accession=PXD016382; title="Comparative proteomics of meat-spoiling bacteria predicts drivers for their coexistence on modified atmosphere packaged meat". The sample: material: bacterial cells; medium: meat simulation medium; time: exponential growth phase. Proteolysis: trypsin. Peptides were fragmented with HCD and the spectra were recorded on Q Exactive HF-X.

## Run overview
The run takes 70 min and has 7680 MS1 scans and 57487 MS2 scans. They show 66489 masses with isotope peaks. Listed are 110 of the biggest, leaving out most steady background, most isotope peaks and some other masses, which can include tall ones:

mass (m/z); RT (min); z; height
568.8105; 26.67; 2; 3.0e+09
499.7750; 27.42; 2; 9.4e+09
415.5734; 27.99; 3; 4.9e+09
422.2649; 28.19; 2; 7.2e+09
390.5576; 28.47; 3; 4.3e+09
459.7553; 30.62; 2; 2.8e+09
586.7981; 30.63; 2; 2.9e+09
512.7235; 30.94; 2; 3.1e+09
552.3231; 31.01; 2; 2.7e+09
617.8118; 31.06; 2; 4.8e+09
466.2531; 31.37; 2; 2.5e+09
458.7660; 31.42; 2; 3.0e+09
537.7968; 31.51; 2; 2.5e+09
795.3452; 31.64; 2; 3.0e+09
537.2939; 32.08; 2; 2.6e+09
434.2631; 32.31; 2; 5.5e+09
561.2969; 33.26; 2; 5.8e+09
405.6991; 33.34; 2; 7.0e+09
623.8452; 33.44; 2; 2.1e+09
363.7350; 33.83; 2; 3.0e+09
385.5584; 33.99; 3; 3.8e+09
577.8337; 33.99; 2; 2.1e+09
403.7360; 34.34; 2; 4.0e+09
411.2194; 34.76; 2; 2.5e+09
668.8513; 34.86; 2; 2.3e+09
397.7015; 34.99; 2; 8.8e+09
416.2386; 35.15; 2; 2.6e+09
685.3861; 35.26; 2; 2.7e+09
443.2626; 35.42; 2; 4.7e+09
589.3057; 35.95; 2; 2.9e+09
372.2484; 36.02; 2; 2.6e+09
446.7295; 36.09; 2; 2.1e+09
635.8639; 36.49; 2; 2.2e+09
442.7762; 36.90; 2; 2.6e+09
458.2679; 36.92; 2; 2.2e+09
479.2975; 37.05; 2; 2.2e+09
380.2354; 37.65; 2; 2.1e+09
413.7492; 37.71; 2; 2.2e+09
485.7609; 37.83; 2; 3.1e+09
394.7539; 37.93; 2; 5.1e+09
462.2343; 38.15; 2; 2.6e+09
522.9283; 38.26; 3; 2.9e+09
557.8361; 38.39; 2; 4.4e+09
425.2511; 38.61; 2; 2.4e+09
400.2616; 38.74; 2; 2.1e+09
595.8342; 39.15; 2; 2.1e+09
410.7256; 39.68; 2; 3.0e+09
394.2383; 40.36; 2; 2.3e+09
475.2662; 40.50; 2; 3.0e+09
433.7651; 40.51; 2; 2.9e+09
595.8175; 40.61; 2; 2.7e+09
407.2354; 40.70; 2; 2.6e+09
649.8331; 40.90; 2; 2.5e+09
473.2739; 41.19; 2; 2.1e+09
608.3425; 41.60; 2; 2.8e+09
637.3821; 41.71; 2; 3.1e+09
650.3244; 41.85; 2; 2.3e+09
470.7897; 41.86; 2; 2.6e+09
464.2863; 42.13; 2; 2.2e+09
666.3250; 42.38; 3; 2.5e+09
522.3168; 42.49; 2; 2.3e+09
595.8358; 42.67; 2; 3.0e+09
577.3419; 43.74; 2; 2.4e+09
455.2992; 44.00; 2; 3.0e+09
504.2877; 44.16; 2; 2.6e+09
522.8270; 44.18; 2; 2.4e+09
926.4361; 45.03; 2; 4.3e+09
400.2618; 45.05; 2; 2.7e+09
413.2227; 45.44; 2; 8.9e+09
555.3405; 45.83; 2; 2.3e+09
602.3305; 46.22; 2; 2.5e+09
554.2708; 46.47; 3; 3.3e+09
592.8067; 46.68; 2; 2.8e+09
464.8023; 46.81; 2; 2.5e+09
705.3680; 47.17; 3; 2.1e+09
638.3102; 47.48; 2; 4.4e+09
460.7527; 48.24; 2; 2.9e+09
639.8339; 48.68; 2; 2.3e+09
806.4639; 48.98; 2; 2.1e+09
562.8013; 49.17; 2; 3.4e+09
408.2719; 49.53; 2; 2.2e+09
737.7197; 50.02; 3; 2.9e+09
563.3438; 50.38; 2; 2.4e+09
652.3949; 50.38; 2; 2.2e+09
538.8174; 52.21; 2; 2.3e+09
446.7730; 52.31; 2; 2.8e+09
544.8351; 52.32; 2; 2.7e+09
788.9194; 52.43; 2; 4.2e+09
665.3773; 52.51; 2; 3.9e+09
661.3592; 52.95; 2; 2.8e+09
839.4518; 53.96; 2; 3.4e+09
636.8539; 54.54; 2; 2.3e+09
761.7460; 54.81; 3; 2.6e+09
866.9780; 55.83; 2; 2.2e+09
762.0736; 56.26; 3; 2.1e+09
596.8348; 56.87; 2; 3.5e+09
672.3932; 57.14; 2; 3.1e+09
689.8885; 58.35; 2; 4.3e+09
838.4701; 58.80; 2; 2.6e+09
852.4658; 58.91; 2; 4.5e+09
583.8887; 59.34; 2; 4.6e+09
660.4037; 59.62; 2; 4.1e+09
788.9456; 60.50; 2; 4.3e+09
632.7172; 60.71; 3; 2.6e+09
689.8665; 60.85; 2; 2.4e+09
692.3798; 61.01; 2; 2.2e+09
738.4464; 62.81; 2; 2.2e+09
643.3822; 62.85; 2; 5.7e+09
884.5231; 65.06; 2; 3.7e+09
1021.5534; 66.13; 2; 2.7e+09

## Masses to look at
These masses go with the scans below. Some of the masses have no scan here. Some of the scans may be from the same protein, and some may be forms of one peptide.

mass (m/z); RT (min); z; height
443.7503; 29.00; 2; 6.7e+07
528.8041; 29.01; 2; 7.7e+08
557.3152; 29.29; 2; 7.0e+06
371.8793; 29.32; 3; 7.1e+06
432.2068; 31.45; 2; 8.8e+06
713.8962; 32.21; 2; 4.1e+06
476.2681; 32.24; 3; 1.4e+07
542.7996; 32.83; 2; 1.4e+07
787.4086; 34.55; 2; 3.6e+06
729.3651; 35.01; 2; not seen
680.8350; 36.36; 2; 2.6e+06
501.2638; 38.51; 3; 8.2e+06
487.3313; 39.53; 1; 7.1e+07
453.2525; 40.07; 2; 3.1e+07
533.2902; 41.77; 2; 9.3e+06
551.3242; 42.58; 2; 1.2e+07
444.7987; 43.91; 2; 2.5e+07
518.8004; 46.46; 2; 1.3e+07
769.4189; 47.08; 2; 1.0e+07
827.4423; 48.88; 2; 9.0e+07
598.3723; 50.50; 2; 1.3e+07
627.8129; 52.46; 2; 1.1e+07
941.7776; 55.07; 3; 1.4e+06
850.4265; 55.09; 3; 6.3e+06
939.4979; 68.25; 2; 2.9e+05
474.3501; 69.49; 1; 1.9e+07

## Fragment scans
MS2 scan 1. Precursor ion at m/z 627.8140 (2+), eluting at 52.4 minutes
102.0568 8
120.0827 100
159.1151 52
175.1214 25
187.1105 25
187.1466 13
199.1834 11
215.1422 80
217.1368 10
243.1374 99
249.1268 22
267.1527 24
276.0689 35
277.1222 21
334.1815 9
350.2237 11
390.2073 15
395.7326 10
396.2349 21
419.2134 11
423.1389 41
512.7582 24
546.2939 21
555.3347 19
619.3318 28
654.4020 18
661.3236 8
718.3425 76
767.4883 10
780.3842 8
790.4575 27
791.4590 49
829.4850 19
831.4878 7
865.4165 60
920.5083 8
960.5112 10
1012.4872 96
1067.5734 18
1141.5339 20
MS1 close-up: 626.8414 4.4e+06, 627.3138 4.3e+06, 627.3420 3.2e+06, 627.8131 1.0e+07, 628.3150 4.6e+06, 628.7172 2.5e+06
Match: IEFFGDEIER (very strong)
Protein: UvrABC system protein B (uvrB, A0A1D2LJC5)
Fragment annotation:
120.0827	immonium F
243.1374	b2
1012.4872	y8
215.1422	a2
718.3425	y6
865.4165	y7
175.1214	y1
249.1268	int EF-CO
546.2939	y4
277.1222	int EF
1141.5339	y9
390.2073	b3
102.0568	immonium E
661.3236	y5

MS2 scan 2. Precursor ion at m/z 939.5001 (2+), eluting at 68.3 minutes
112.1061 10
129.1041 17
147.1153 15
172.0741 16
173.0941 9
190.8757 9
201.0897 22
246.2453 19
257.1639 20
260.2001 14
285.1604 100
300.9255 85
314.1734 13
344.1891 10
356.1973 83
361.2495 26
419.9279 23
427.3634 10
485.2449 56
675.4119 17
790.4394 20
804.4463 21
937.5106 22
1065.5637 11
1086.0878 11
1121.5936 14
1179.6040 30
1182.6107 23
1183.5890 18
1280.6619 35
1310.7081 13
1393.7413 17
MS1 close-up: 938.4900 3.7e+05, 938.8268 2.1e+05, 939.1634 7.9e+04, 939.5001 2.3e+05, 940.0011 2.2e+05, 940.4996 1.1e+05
Match: [Carbamyl]-GALAELTNQFDSNLTIK (strong)
Protein: Large ribosomal subunit protein uL6 (rplF, A0A1D2LJB4)
Fragment annotation:
285.1604	b3
356.1973	b4
485.2449	b5
1280.6619	y11
1179.6040	y10
361.2495	y3
201.0897	int AE
937.5106	y8
790.4394	y7
257.1639	a3
675.4119	y6
129.1041	y1-H2O
1393.7413	y12
172.0741	b2
147.1153	y1
260.2001	y2
314.1734	int LAE
1065.5637	y9
173.0941	int AE-CO

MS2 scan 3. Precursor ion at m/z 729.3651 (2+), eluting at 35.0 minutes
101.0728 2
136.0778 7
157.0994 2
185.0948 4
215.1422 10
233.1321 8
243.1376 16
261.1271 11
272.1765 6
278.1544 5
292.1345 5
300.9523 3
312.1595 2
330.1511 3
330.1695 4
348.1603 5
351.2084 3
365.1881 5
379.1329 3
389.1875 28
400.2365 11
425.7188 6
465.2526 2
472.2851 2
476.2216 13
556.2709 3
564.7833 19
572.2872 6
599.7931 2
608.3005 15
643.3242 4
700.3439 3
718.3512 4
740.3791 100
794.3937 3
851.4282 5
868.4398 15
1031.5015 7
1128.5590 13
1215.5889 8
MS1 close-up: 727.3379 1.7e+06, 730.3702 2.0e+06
Match: LESPYQPAGDQPR (very strong)
Protein: UvrABC system protein B (uvrB, A0A1D2LJC5)
Fragment annotation:
740.3791	y7
389.1875	int PYQ
564.7833	y10++
243.1376	b2
608.3005	y11++
868.4398	y8
1128.5590	y10
476.2216	int SPYQ
261.1271	int PY
400.2365	y3
215.1422	a2
1215.5889	y11
233.1321	int PY-CO
136.0778	immonium Y
1031.5015	y9
425.7188	y8-H2O++
572.2872	y5
272.1765	y2
348.1603	int SPY
292.1345	int YQ
185.0948	int SP
718.3512	b6
643.3242	y6
330.1695	b3
330.1511	int SPY-H2O
556.2709	y10-NH3++
700.3439	b6-H2O
312.1595	b3-H2O
101.0728	immonium Q
157.0994	int SP-CO

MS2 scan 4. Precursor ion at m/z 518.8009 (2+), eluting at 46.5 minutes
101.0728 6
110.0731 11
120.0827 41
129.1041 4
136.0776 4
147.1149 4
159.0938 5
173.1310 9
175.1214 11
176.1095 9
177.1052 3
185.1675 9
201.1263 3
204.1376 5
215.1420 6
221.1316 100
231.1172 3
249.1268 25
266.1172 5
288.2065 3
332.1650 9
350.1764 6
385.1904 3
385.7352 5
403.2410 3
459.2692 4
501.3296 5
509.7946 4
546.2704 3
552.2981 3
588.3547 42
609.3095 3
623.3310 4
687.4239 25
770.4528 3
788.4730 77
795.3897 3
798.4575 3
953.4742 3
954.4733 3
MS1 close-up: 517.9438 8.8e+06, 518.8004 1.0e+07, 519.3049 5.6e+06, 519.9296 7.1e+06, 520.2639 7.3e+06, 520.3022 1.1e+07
Match: TFTVSNVIR (very strong)
Protein: UvrABC system protein B (uvrB, A0A1D2LJC5)
Fragment annotation:
221.1316	a2
788.4730	y7
588.3547	y5
120.0827	immonium F
687.4239	y6
249.1268	b2
175.1214	y1
332.1650	b3-H2O
173.1310	int TV-CO
350.1764	b3
385.7352	y7-H2O++
459.2692	y8-H2O++
509.7946	precursor-H2O++
201.1263	int TV
288.2065	y2
231.1172	b2-H2O

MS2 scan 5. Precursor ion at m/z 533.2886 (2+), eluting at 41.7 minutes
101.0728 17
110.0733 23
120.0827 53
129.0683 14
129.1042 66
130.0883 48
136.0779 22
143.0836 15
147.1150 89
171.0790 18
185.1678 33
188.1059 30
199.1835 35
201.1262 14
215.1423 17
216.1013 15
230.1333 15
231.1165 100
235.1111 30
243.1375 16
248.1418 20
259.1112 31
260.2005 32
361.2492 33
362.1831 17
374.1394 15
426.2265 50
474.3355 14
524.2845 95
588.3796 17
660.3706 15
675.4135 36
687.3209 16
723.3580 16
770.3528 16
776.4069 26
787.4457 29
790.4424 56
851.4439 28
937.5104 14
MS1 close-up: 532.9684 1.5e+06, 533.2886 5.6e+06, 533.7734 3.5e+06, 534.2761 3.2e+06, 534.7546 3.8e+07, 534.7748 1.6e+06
Relative to scan 2, the neutral mass is about 812.42 Da lighter. The peaks in common include that scan's y1, y2, y3, y6, y7 and y8.
Match: QFDSNLTIK (very strong)
Protein: Large ribosomal subunit protein uL6 (rplF, A0A1D2LJB4)
Fragment annotation:
524.2845	precursor-H2O++
147.1150	y1
129.1042	y1-H2O
790.4424	y7
120.0827	immonium F
130.0883	y1-NH3
675.4135	y6
361.2492	y3
260.2005	y2
259.1112	b2-NH3
248.1418	a2
215.1423	int LT
588.3796	y5
101.0728	a1
687.3209	b6-H2O
374.1394	b3-NH3
474.3355	y4
937.5104	y8

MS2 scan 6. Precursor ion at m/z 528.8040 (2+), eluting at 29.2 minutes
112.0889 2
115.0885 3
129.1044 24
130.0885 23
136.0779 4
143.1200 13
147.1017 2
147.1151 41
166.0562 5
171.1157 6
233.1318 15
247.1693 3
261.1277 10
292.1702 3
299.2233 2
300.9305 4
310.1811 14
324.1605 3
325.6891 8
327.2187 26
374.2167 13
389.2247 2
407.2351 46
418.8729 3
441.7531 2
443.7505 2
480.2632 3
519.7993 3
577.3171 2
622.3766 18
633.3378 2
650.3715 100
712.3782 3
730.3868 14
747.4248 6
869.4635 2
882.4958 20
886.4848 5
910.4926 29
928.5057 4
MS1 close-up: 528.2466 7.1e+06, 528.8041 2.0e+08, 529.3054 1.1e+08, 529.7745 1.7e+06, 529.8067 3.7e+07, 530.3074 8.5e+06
Match: AVRPPEPYK (very strong)
Protein: Large ribosomal subunit protein uL6 (rplF, A0A1D2LJB4)
Fragment annotation:
650.3715	b6
407.2351	y3
147.1151	y1
910.4926	b8
327.2187	b3
129.1044	y1-H2O
130.0885	y1-NH3
882.4958	a8
622.3766	a6
233.1318	int PY-CO
730.3868	y6
310.1811	y2
143.1200	a2
374.2167	b7++
261.1277	int PY
325.6891	b6++
171.1157	b2
747.4248	b7
886.4848	y7
136.0779	immonium Y
519.7993	precursor-H2O++
324.1605	int PPE
292.1702	y2-H2O
712.3782	y6-H2O
480.2632	int RPPE
112.0889	immonium R-NH3
389.2247	y3-H2O
633.3378	y5
869.4635	y7-NH3
443.7505	y7++
299.2233	a3

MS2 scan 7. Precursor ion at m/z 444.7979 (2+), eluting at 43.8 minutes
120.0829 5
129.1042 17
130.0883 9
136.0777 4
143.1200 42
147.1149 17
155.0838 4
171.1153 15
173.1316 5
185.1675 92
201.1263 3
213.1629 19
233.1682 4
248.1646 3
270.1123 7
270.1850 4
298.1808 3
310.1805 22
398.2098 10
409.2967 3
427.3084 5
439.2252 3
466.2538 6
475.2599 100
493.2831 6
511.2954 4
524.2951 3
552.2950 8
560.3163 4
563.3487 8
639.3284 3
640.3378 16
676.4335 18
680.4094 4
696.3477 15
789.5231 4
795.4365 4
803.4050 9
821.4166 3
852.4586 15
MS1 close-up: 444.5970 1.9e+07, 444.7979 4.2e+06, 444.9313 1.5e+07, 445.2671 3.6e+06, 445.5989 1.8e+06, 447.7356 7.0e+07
Match: VLITTLTK (very strong)
Protein: UvrABC system protein B (uvrB, A0A1D2LJC5)
Fragment annotation:
185.1675	a2
213.1629	b2
676.4335	y6
147.1149	y1
129.1042	y1-H2O
130.0883	y1-NH3
563.3487	y5
789.5231	y7
248.1646	y2
Likely also present: VIGLPGDKLEYK (3+, m/z 444.60): b3 270.1850, y2 310.1805, y3 439.2252, y5 680.4094, y6 795.4365, y7 852.4586

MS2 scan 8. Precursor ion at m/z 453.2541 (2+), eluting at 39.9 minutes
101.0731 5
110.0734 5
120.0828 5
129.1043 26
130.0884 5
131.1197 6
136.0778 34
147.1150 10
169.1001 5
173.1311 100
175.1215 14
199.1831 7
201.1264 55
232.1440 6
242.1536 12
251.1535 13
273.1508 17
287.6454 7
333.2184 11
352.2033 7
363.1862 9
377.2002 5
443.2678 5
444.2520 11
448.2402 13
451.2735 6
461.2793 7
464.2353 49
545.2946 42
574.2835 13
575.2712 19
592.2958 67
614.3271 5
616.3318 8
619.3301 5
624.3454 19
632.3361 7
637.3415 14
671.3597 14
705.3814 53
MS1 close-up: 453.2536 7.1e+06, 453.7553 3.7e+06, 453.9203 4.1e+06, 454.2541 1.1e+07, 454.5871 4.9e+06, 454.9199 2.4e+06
Match: SLIQTMGR (very strong)
Protein: UvrABC system protein B (uvrB, A0A1D2LJC5)
Fragment annotation:
173.1311	a2
592.2958	y5
201.1264	b2
705.3814	y6
464.2353	y4
575.2712	y5-NH3
175.1215	y1
574.2835	y5-H2O
242.1536	int IQ
444.2520	precursor-H2O++
363.1862	y3
287.6454	y5-H2O++
232.1440	y2
101.0731	immonium Q
Likely also present: IHTVADVYQSVK (3+, m/z 453.92): y1 147.1150, b2 251.1535, y3 333.2184, b3 352.2033, b4 451.2735, y4 461.2793, y5 624.3454, b6 637.3415

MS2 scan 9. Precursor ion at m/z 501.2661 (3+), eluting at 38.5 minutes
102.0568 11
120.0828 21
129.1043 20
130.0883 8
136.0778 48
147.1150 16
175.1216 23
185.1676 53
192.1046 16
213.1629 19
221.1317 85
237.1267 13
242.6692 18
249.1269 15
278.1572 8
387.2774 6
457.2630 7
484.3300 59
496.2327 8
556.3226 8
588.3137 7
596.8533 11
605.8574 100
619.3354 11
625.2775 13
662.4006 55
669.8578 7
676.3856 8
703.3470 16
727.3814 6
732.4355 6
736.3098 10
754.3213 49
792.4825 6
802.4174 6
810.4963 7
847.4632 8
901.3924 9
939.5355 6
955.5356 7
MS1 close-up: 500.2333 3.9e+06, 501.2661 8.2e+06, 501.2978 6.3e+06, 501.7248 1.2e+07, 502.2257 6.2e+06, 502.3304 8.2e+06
Match: YTFDKDSGTLQVK (strong)
Protein: DUF1444 domain-containing protein (CNY62_10180, A0A1D2LFM5)
Fragment annotation:
136.0778	immonium Y
120.0828	immonium F
129.1043	y1-H2O
147.1150	y1
237.1267	a2
619.3354	y11++
130.0883	y1-NH3
847.4632	y8
669.8578	y12++
732.4355	y7

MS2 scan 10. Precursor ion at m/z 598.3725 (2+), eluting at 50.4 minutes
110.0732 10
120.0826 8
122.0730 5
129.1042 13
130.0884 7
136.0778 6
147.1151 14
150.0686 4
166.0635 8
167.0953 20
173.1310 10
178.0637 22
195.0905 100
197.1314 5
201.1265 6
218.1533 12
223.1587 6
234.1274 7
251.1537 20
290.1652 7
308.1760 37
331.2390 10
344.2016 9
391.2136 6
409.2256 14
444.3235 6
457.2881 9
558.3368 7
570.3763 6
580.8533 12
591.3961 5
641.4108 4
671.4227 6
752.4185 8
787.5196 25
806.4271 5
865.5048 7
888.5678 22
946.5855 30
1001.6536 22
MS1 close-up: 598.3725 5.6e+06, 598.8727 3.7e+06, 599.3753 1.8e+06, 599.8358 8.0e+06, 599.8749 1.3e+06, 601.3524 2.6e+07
Match: GHLTPVFILAK (very strong)
Protein: DUF1444 domain-containing protein (CNY62_10180, A0A1D2LFM5)
Fragment annotation:
195.0905	b2
308.1760	b3
787.5196	y7
888.5678	y8
1001.6536	y9
167.0953	a2
251.1537	int HL
409.2256	b4
147.1151	y1
129.1042	y1-H2O
218.1533	y2
331.2390	y3
110.0732	immonium H
457.2881	int PVFI
344.2016	int PVF
120.0826	immonium F
752.4185	b7
865.5048	b8
290.1652	b3-H2O
130.0884	y1-NH3
201.1265	y2-NH3
570.3763	int PVFIL
223.1587	int HL-CO
444.3235	y4
391.2136	b4-H2O
197.1314	int PV
591.3961	y5
641.4108	int PVFILA

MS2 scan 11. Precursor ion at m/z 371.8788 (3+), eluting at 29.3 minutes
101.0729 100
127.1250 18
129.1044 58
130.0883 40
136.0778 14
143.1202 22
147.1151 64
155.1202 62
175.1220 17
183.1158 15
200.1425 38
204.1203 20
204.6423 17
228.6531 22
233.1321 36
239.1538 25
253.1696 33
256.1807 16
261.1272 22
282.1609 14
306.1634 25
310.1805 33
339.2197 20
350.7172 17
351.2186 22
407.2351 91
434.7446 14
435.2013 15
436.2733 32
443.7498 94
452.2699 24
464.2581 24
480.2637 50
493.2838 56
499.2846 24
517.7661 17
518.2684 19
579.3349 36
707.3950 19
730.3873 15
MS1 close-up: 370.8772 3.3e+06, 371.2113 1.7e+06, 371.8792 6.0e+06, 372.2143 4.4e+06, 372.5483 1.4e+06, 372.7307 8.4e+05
Relative to scan 6, this peptide measures about 57.02 Da heavier. Recurring here: scan 6's y1, y2, y3, y6 and y7++. Moved by the same mass: that scan's b6 to 707.3950.
Match: [Carbamidomethyl]-AVRPPEPYK (strong)
Protein: Large ribosomal subunit protein uL6 (rplF, A0A1D2LJB4)
Fragment annotation:
101.0729	a1
443.7498	y7++
407.2351	y3
147.1151	y1
129.1044	y1-H2O
493.2838	y8++
480.2637	int RPPE
130.0883	y1-NH3
200.1425	a2
233.1321	int PY-CO
310.1805	y2
261.1272	int PY
351.2186	int RPP
204.1203	y3++
518.2684	y4-H2O
707.3950	b6
256.1807	int VR
730.3873	y6
136.0778	immonium Y
434.7446	y7-H2O++

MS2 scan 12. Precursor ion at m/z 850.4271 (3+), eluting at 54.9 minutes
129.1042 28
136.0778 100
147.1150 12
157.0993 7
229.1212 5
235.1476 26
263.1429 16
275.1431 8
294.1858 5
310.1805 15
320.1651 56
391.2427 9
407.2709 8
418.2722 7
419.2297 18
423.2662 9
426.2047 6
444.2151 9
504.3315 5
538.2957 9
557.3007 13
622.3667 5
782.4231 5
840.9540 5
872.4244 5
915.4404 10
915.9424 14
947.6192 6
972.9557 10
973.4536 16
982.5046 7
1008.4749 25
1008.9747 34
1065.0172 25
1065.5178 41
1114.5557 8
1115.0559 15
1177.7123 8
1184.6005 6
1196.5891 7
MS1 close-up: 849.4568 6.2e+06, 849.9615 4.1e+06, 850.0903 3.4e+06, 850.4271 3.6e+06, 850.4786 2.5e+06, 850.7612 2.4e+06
Match: not identified

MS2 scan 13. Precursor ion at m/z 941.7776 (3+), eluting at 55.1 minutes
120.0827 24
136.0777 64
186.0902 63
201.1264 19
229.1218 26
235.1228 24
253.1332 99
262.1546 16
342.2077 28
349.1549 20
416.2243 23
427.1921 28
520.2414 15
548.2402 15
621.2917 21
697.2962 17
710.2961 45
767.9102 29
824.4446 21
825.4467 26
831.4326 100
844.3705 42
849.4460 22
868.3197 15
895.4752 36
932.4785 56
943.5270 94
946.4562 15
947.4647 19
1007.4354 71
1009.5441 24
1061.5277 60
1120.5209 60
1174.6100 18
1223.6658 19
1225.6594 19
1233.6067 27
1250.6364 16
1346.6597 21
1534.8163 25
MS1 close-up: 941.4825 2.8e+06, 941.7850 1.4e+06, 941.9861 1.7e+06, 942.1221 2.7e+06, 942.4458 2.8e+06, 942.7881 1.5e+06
Match: no peptide assigned

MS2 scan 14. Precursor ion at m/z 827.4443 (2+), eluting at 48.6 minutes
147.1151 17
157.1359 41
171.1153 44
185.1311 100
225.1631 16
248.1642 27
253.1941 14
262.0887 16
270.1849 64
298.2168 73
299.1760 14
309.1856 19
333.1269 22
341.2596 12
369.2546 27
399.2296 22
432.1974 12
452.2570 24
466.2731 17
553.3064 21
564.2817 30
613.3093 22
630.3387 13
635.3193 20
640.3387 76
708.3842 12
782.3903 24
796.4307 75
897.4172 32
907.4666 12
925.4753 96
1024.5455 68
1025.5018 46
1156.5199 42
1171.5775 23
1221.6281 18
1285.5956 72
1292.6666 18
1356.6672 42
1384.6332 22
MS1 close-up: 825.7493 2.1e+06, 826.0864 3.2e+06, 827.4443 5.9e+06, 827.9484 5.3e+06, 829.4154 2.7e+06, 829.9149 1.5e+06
Match: ALIANM[Oxidation]VEGVSTGFTK (very strong)
Protein: Large ribosomal subunit protein uL6 (rplF, A0A1D2LJB4)
Fragment annotation:
185.1311	b2
925.4753	y9
640.3387	y6
796.4307	y8
298.2168	b3
1024.5455	y10
1356.6672	y13
157.1359	a2
369.2546	b4
248.1642	y2
452.2570	y4
1171.5775	y11
613.3093	b6-NH3
333.1269	int ANM[Oxidation]
553.3064	y5
1221.6281	y12-CH4SO
1292.6666	y13-CH4SO
466.2731	b5-NH3
147.1151	y1
262.0887	int NM[Oxidation]
299.1760	int IAN
630.3387	b6
907.4666	y9-H2O
341.2596	a4
432.1974	int ANM[Oxidation]V
Likely also present: VAVVEMQDFAGGTSSR (2+, m/z 827.41): b2 171.1153, b3 270.1849, y6 564.2817, y7 635.3193, y8 782.3903, y9 897.4172, y11 1156.5199, y13 1384.6332

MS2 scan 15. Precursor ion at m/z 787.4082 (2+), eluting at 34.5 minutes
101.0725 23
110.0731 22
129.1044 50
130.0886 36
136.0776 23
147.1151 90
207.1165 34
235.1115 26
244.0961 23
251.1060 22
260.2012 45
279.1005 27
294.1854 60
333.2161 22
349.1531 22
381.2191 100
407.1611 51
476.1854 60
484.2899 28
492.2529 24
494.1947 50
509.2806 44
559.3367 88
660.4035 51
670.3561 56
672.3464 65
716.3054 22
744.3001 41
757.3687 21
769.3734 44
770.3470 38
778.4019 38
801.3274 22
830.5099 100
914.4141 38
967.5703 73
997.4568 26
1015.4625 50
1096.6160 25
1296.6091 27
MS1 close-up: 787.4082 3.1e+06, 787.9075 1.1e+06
Match: AYNEEHGITPTTIK (very strong)
Protein: UvrABC system protein B (uvrB, A0A1D2LJC5)
Fragment annotation:
830.5099	y8
147.1151	y1
967.5703	y9
670.3561	y12++
660.4035	y6
407.1611	int YNE
129.1044	y1-H2O
1015.4625	b9
260.2012	y2
744.3001	b6
778.4019	precursor-H2O++
914.4141	b8
130.0886	y1-NH3
207.1165	a2
484.2899	y9++
1296.6091	b12-H2O
997.4568	b9-H2O
235.1115	b2
1096.6160	y10
244.0961	int NE
136.0776	immonium Y
349.1531	b3
801.3274	b7
110.0731	immonium H
716.3054	a6

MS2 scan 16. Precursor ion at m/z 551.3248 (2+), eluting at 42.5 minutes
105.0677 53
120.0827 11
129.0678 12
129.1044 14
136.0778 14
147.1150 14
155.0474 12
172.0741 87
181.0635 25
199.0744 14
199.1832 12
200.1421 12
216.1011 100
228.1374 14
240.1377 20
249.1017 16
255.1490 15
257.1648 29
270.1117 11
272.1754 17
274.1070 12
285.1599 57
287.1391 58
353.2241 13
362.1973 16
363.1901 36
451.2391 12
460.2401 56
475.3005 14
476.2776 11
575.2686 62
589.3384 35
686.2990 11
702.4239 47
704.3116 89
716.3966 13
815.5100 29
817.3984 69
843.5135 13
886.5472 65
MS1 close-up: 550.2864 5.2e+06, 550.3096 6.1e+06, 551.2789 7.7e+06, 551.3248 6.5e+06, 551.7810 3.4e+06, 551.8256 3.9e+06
Match: SQALINLNTK (very strong)
Protein: DUF1444 domain-containing protein (CNY62_10180, A0A1D2LFM5)
Fragment annotation:
216.1011	b2
886.5472	y8
287.1391	b3
702.4239	y6
589.3384	y5
815.5100	y7
199.0744	b2-NH3
129.1044	y1-H2O
147.1150	y1
270.1117	b3-NH3

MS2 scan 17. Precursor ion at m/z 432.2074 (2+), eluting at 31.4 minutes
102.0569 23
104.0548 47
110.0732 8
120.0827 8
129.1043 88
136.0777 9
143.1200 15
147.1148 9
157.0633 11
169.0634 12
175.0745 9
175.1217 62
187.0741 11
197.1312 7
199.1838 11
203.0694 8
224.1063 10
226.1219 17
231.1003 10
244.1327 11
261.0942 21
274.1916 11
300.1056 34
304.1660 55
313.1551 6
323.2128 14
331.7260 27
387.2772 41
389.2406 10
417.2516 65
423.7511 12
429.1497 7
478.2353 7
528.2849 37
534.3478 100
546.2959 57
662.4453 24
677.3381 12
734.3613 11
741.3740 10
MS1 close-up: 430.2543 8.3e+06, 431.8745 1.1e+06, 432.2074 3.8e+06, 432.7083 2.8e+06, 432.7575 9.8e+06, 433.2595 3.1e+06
Match: EGMEIER (very strong)
Protein: UvrABC system protein B (uvrB, A0A1D2LJC5)
Fragment annotation:
417.2516	y3
175.1217	y1
546.2959	y4
304.1660	y2
104.0548	immonium M
528.2849	y4-H2O
300.1056	b3-H2O
102.0569	a1
261.0942	int ME
169.0634	b2-H2O
677.3381	y5
187.0741	b2
734.3613	y6
429.1497	b4-H2O
Likely also present: SDKFIVR (2+, m/z 432.76): b2 203.0694, y2 274.1916, y3 387.2772, b4 478.2353, y4 534.3478, y5 662.4453

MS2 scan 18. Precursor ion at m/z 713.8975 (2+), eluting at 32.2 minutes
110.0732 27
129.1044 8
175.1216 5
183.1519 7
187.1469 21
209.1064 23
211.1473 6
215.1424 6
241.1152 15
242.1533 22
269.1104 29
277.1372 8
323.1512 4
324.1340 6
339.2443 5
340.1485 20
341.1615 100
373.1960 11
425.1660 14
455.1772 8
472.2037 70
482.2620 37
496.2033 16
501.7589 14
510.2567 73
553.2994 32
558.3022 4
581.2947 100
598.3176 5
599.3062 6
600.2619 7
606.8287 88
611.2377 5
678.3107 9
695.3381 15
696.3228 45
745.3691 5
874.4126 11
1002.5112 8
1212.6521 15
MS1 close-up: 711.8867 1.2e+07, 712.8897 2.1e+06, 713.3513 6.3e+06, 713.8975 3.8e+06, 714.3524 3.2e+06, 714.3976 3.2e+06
Match: TIPLKEDNVAGNR (very strong)
Protein: DUF1444 domain-containing protein (CNY62_10180, A0A1D2LFM5)
Fragment annotation:
606.8287	y11++
187.1469	a2
1212.6521	y11
501.7589	y9++
874.4126	y8
1002.5112	y9
215.1424	b2
598.3176	y11-NH3++
339.2443	int PLK
745.3691	y7
175.1216	y1
558.3022	y10++

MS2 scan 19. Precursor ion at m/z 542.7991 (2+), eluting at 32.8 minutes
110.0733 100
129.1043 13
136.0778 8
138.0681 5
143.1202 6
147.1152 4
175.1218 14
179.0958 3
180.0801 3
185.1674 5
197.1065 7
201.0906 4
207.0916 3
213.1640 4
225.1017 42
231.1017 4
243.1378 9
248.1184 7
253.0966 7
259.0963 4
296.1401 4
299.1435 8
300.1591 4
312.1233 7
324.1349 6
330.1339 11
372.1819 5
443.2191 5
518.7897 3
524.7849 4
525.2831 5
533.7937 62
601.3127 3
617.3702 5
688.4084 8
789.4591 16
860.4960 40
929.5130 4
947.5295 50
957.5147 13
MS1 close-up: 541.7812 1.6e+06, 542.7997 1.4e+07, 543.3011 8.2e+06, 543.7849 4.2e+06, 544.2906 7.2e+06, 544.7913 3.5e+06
Match: HSATASLLER (very strong)
Protein: UvrABC system protein B (uvrB, A0A1D2LJC5)
Fragment annotation:
110.0733	immonium H
533.7937	precursor-H2O++
947.5295	y9
225.1017	b2
860.4960	y8
789.4591	y7
175.1218	y1
243.1378	int LE
688.4084	y6
197.1065	a2
617.3702	y5
296.1401	b3
929.5130	y9-H2O
207.0916	b2-H2O

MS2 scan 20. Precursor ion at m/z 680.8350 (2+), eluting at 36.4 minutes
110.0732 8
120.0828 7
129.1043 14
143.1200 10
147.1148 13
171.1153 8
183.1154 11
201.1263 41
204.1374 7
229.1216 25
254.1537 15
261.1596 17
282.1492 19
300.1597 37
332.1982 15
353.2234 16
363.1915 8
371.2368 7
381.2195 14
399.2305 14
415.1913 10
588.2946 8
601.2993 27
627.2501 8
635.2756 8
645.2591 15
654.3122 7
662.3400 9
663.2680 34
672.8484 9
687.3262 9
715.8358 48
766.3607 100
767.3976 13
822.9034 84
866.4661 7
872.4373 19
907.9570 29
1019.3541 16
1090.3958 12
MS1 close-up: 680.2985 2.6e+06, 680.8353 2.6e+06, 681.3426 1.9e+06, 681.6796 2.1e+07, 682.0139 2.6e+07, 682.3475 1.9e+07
Match: NAN[Deamidated]GHVLMYANR (weak)
Protein: UvrABC system protein B (uvrB, A0A1D2LJC5), if the peptide is right
Fragment annotation:
767.3976	y6
588.2946	y10++
110.0732	immonium H
654.3122	y5
866.4661	y7

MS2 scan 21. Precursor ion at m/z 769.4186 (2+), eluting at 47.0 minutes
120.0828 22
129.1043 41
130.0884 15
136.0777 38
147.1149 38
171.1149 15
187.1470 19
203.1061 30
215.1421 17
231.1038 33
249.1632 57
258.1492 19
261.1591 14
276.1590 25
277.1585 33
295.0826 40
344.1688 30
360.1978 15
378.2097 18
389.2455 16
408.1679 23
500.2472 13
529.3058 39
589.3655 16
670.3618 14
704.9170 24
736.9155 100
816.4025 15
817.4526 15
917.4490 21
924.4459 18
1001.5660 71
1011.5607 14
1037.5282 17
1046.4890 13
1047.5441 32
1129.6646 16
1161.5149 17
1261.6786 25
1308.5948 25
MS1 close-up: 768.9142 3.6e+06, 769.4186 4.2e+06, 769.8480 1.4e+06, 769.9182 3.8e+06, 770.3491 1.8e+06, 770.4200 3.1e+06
Match: YITLTESGEAIVNK (strong)
Protein: MarR family transcriptional regulator (BTBSAS_160051, A0A1D2LJZ3)
Fragment annotation:
249.1632	a2
129.1043	y1-H2O
136.0777	immonium Y
147.1149	y1
277.1585	b2
1047.5441	y10
1261.6786	y12
378.2097	b3
817.4526	y8
360.1978	b3-H2O
130.0884	y1-NH3
261.1591	y2

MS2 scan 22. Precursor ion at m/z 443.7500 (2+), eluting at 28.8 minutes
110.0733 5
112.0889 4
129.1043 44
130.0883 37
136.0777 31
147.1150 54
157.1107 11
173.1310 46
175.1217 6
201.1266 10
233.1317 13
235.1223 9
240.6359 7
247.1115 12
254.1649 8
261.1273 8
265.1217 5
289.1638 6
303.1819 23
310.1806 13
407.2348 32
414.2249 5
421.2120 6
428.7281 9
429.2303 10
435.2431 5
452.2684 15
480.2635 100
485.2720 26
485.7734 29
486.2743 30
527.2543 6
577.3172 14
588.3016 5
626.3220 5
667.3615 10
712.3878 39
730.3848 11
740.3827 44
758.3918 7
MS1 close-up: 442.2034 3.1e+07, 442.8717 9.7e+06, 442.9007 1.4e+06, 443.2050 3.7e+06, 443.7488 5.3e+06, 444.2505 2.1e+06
Compared with scan 6, the neutral mass is about 170.11 Da lighter. The two peak together, so the shorter may have broken off the longer in the ion source. Shared peaks include that scan's y1, y2, y3 and y6. Shifted by that mass, divided by the ion's charge: that scan's b6 to 480.2635 (b4 here), b6++ to 240.6359 (b4++ here), b7 to 577.3172 (b5 here), b7++ to 289.1638 (b5++ here), b8 to 740.3827 (b6 here).
Match: RPPEPYK (very strong)
Protein: Large ribosomal subunit protein uL6 (rplF, A0A1D2LJB4)
Fragment annotation:
480.2635	b4
147.1150	y1
129.1043	y1-H2O
740.3827	b6
712.3878	a6
130.0883	y1-NH3
407.2348	y3
136.0777	immonium Y
452.2684	a4
577.3172	b5
310.1806	y2
233.1317	int PY-CO
730.3848	y6
261.1273	int PY
254.1649	b2
240.6359	b4++
289.1638	b5++
421.2120	int PPEP
112.0889	immonium R-NH3

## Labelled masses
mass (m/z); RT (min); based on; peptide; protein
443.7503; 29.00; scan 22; RPPEPYK; rplF
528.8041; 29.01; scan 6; AVRPPEPYK; rplF
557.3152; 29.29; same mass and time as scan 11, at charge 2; [Carbamidomethyl]-AVRPPEPYK; rplF
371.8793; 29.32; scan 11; [Carbamidomethyl]-AVRPPEPYK; rplF
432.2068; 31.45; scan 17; EGMEIER; uvrB
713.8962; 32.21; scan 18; TIPLKEDNVAGNR; DUF1444 domain-containing protein (A0A1D2LFM5)
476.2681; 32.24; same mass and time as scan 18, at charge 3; TIPLKEDNVAGNR; DUF1444 domain-containing protein (A0A1D2LFM5)
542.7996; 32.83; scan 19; HSATASLLER; uvrB
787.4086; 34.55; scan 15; AYNEEHGITPTTIK; uvrB
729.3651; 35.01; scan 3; LESPYQPAGDQPR; uvrB
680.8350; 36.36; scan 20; NAN[Deamidated]GHVLMYANR (uncertain); uvrB, if the peptide is right
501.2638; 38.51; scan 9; YTFDKDSGTLQVK; DUF1444 domain-containing protein (A0A1D2LFM5)
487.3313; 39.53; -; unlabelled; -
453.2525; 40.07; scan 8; SLIQTMGR; uvrB
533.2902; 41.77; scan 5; QFDSNLTIK; rplF
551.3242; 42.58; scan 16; SQALINLNTK; DUF1444 domain-containing protein (A0A1D2LFM5)
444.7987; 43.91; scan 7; VLITTLTK; uvrB
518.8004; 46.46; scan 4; TFTVSNVIR; uvrB
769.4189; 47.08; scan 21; YITLTESGEAIVNK; MarR family transcriptional regulator (A0A1D2LJZ3)
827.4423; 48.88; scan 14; ALIANM[Oxidation]VEGVSTGFTK; rplF
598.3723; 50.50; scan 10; GHLTPVFILAK; DUF1444 domain-containing protein (A0A1D2LFM5)
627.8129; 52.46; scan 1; IEFFGDEIER; uvrB
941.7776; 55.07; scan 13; unlabelled; -
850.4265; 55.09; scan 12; unlabelled; -
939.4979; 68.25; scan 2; [Carbamyl]-GALAELTNQFDSNLTIK; rplF
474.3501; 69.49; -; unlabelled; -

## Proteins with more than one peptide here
- Scans 1, 3, 4, 7, 8, 15, 17 and 19: 8 peptides of UvrABC system protein B (uvrB, A0A1D2LJC5). These scans cover residues 8-20, 47-55, 125-134, 164-170, 215-224, 449-456, 534-541 and 577-590 of its 653 residues. Scan 20 may belong here too.
- Scans 2, 5, 6, 11, 14 and 22: 5 peptides of Large ribosomal subunit protein uL6 (rplF, A0A1D2LJB4). These scans cover residues 29-45, 71-86 and 151-159 of its 179 residues.
- Scans 9, 10, 16 and 18: 4 peptides of DUF1444 domain-containing protein (CNY62_10180, A0A1D2LFM5). These scans cover residues 23-35, 147-169 and 250-260 of its 266 residues.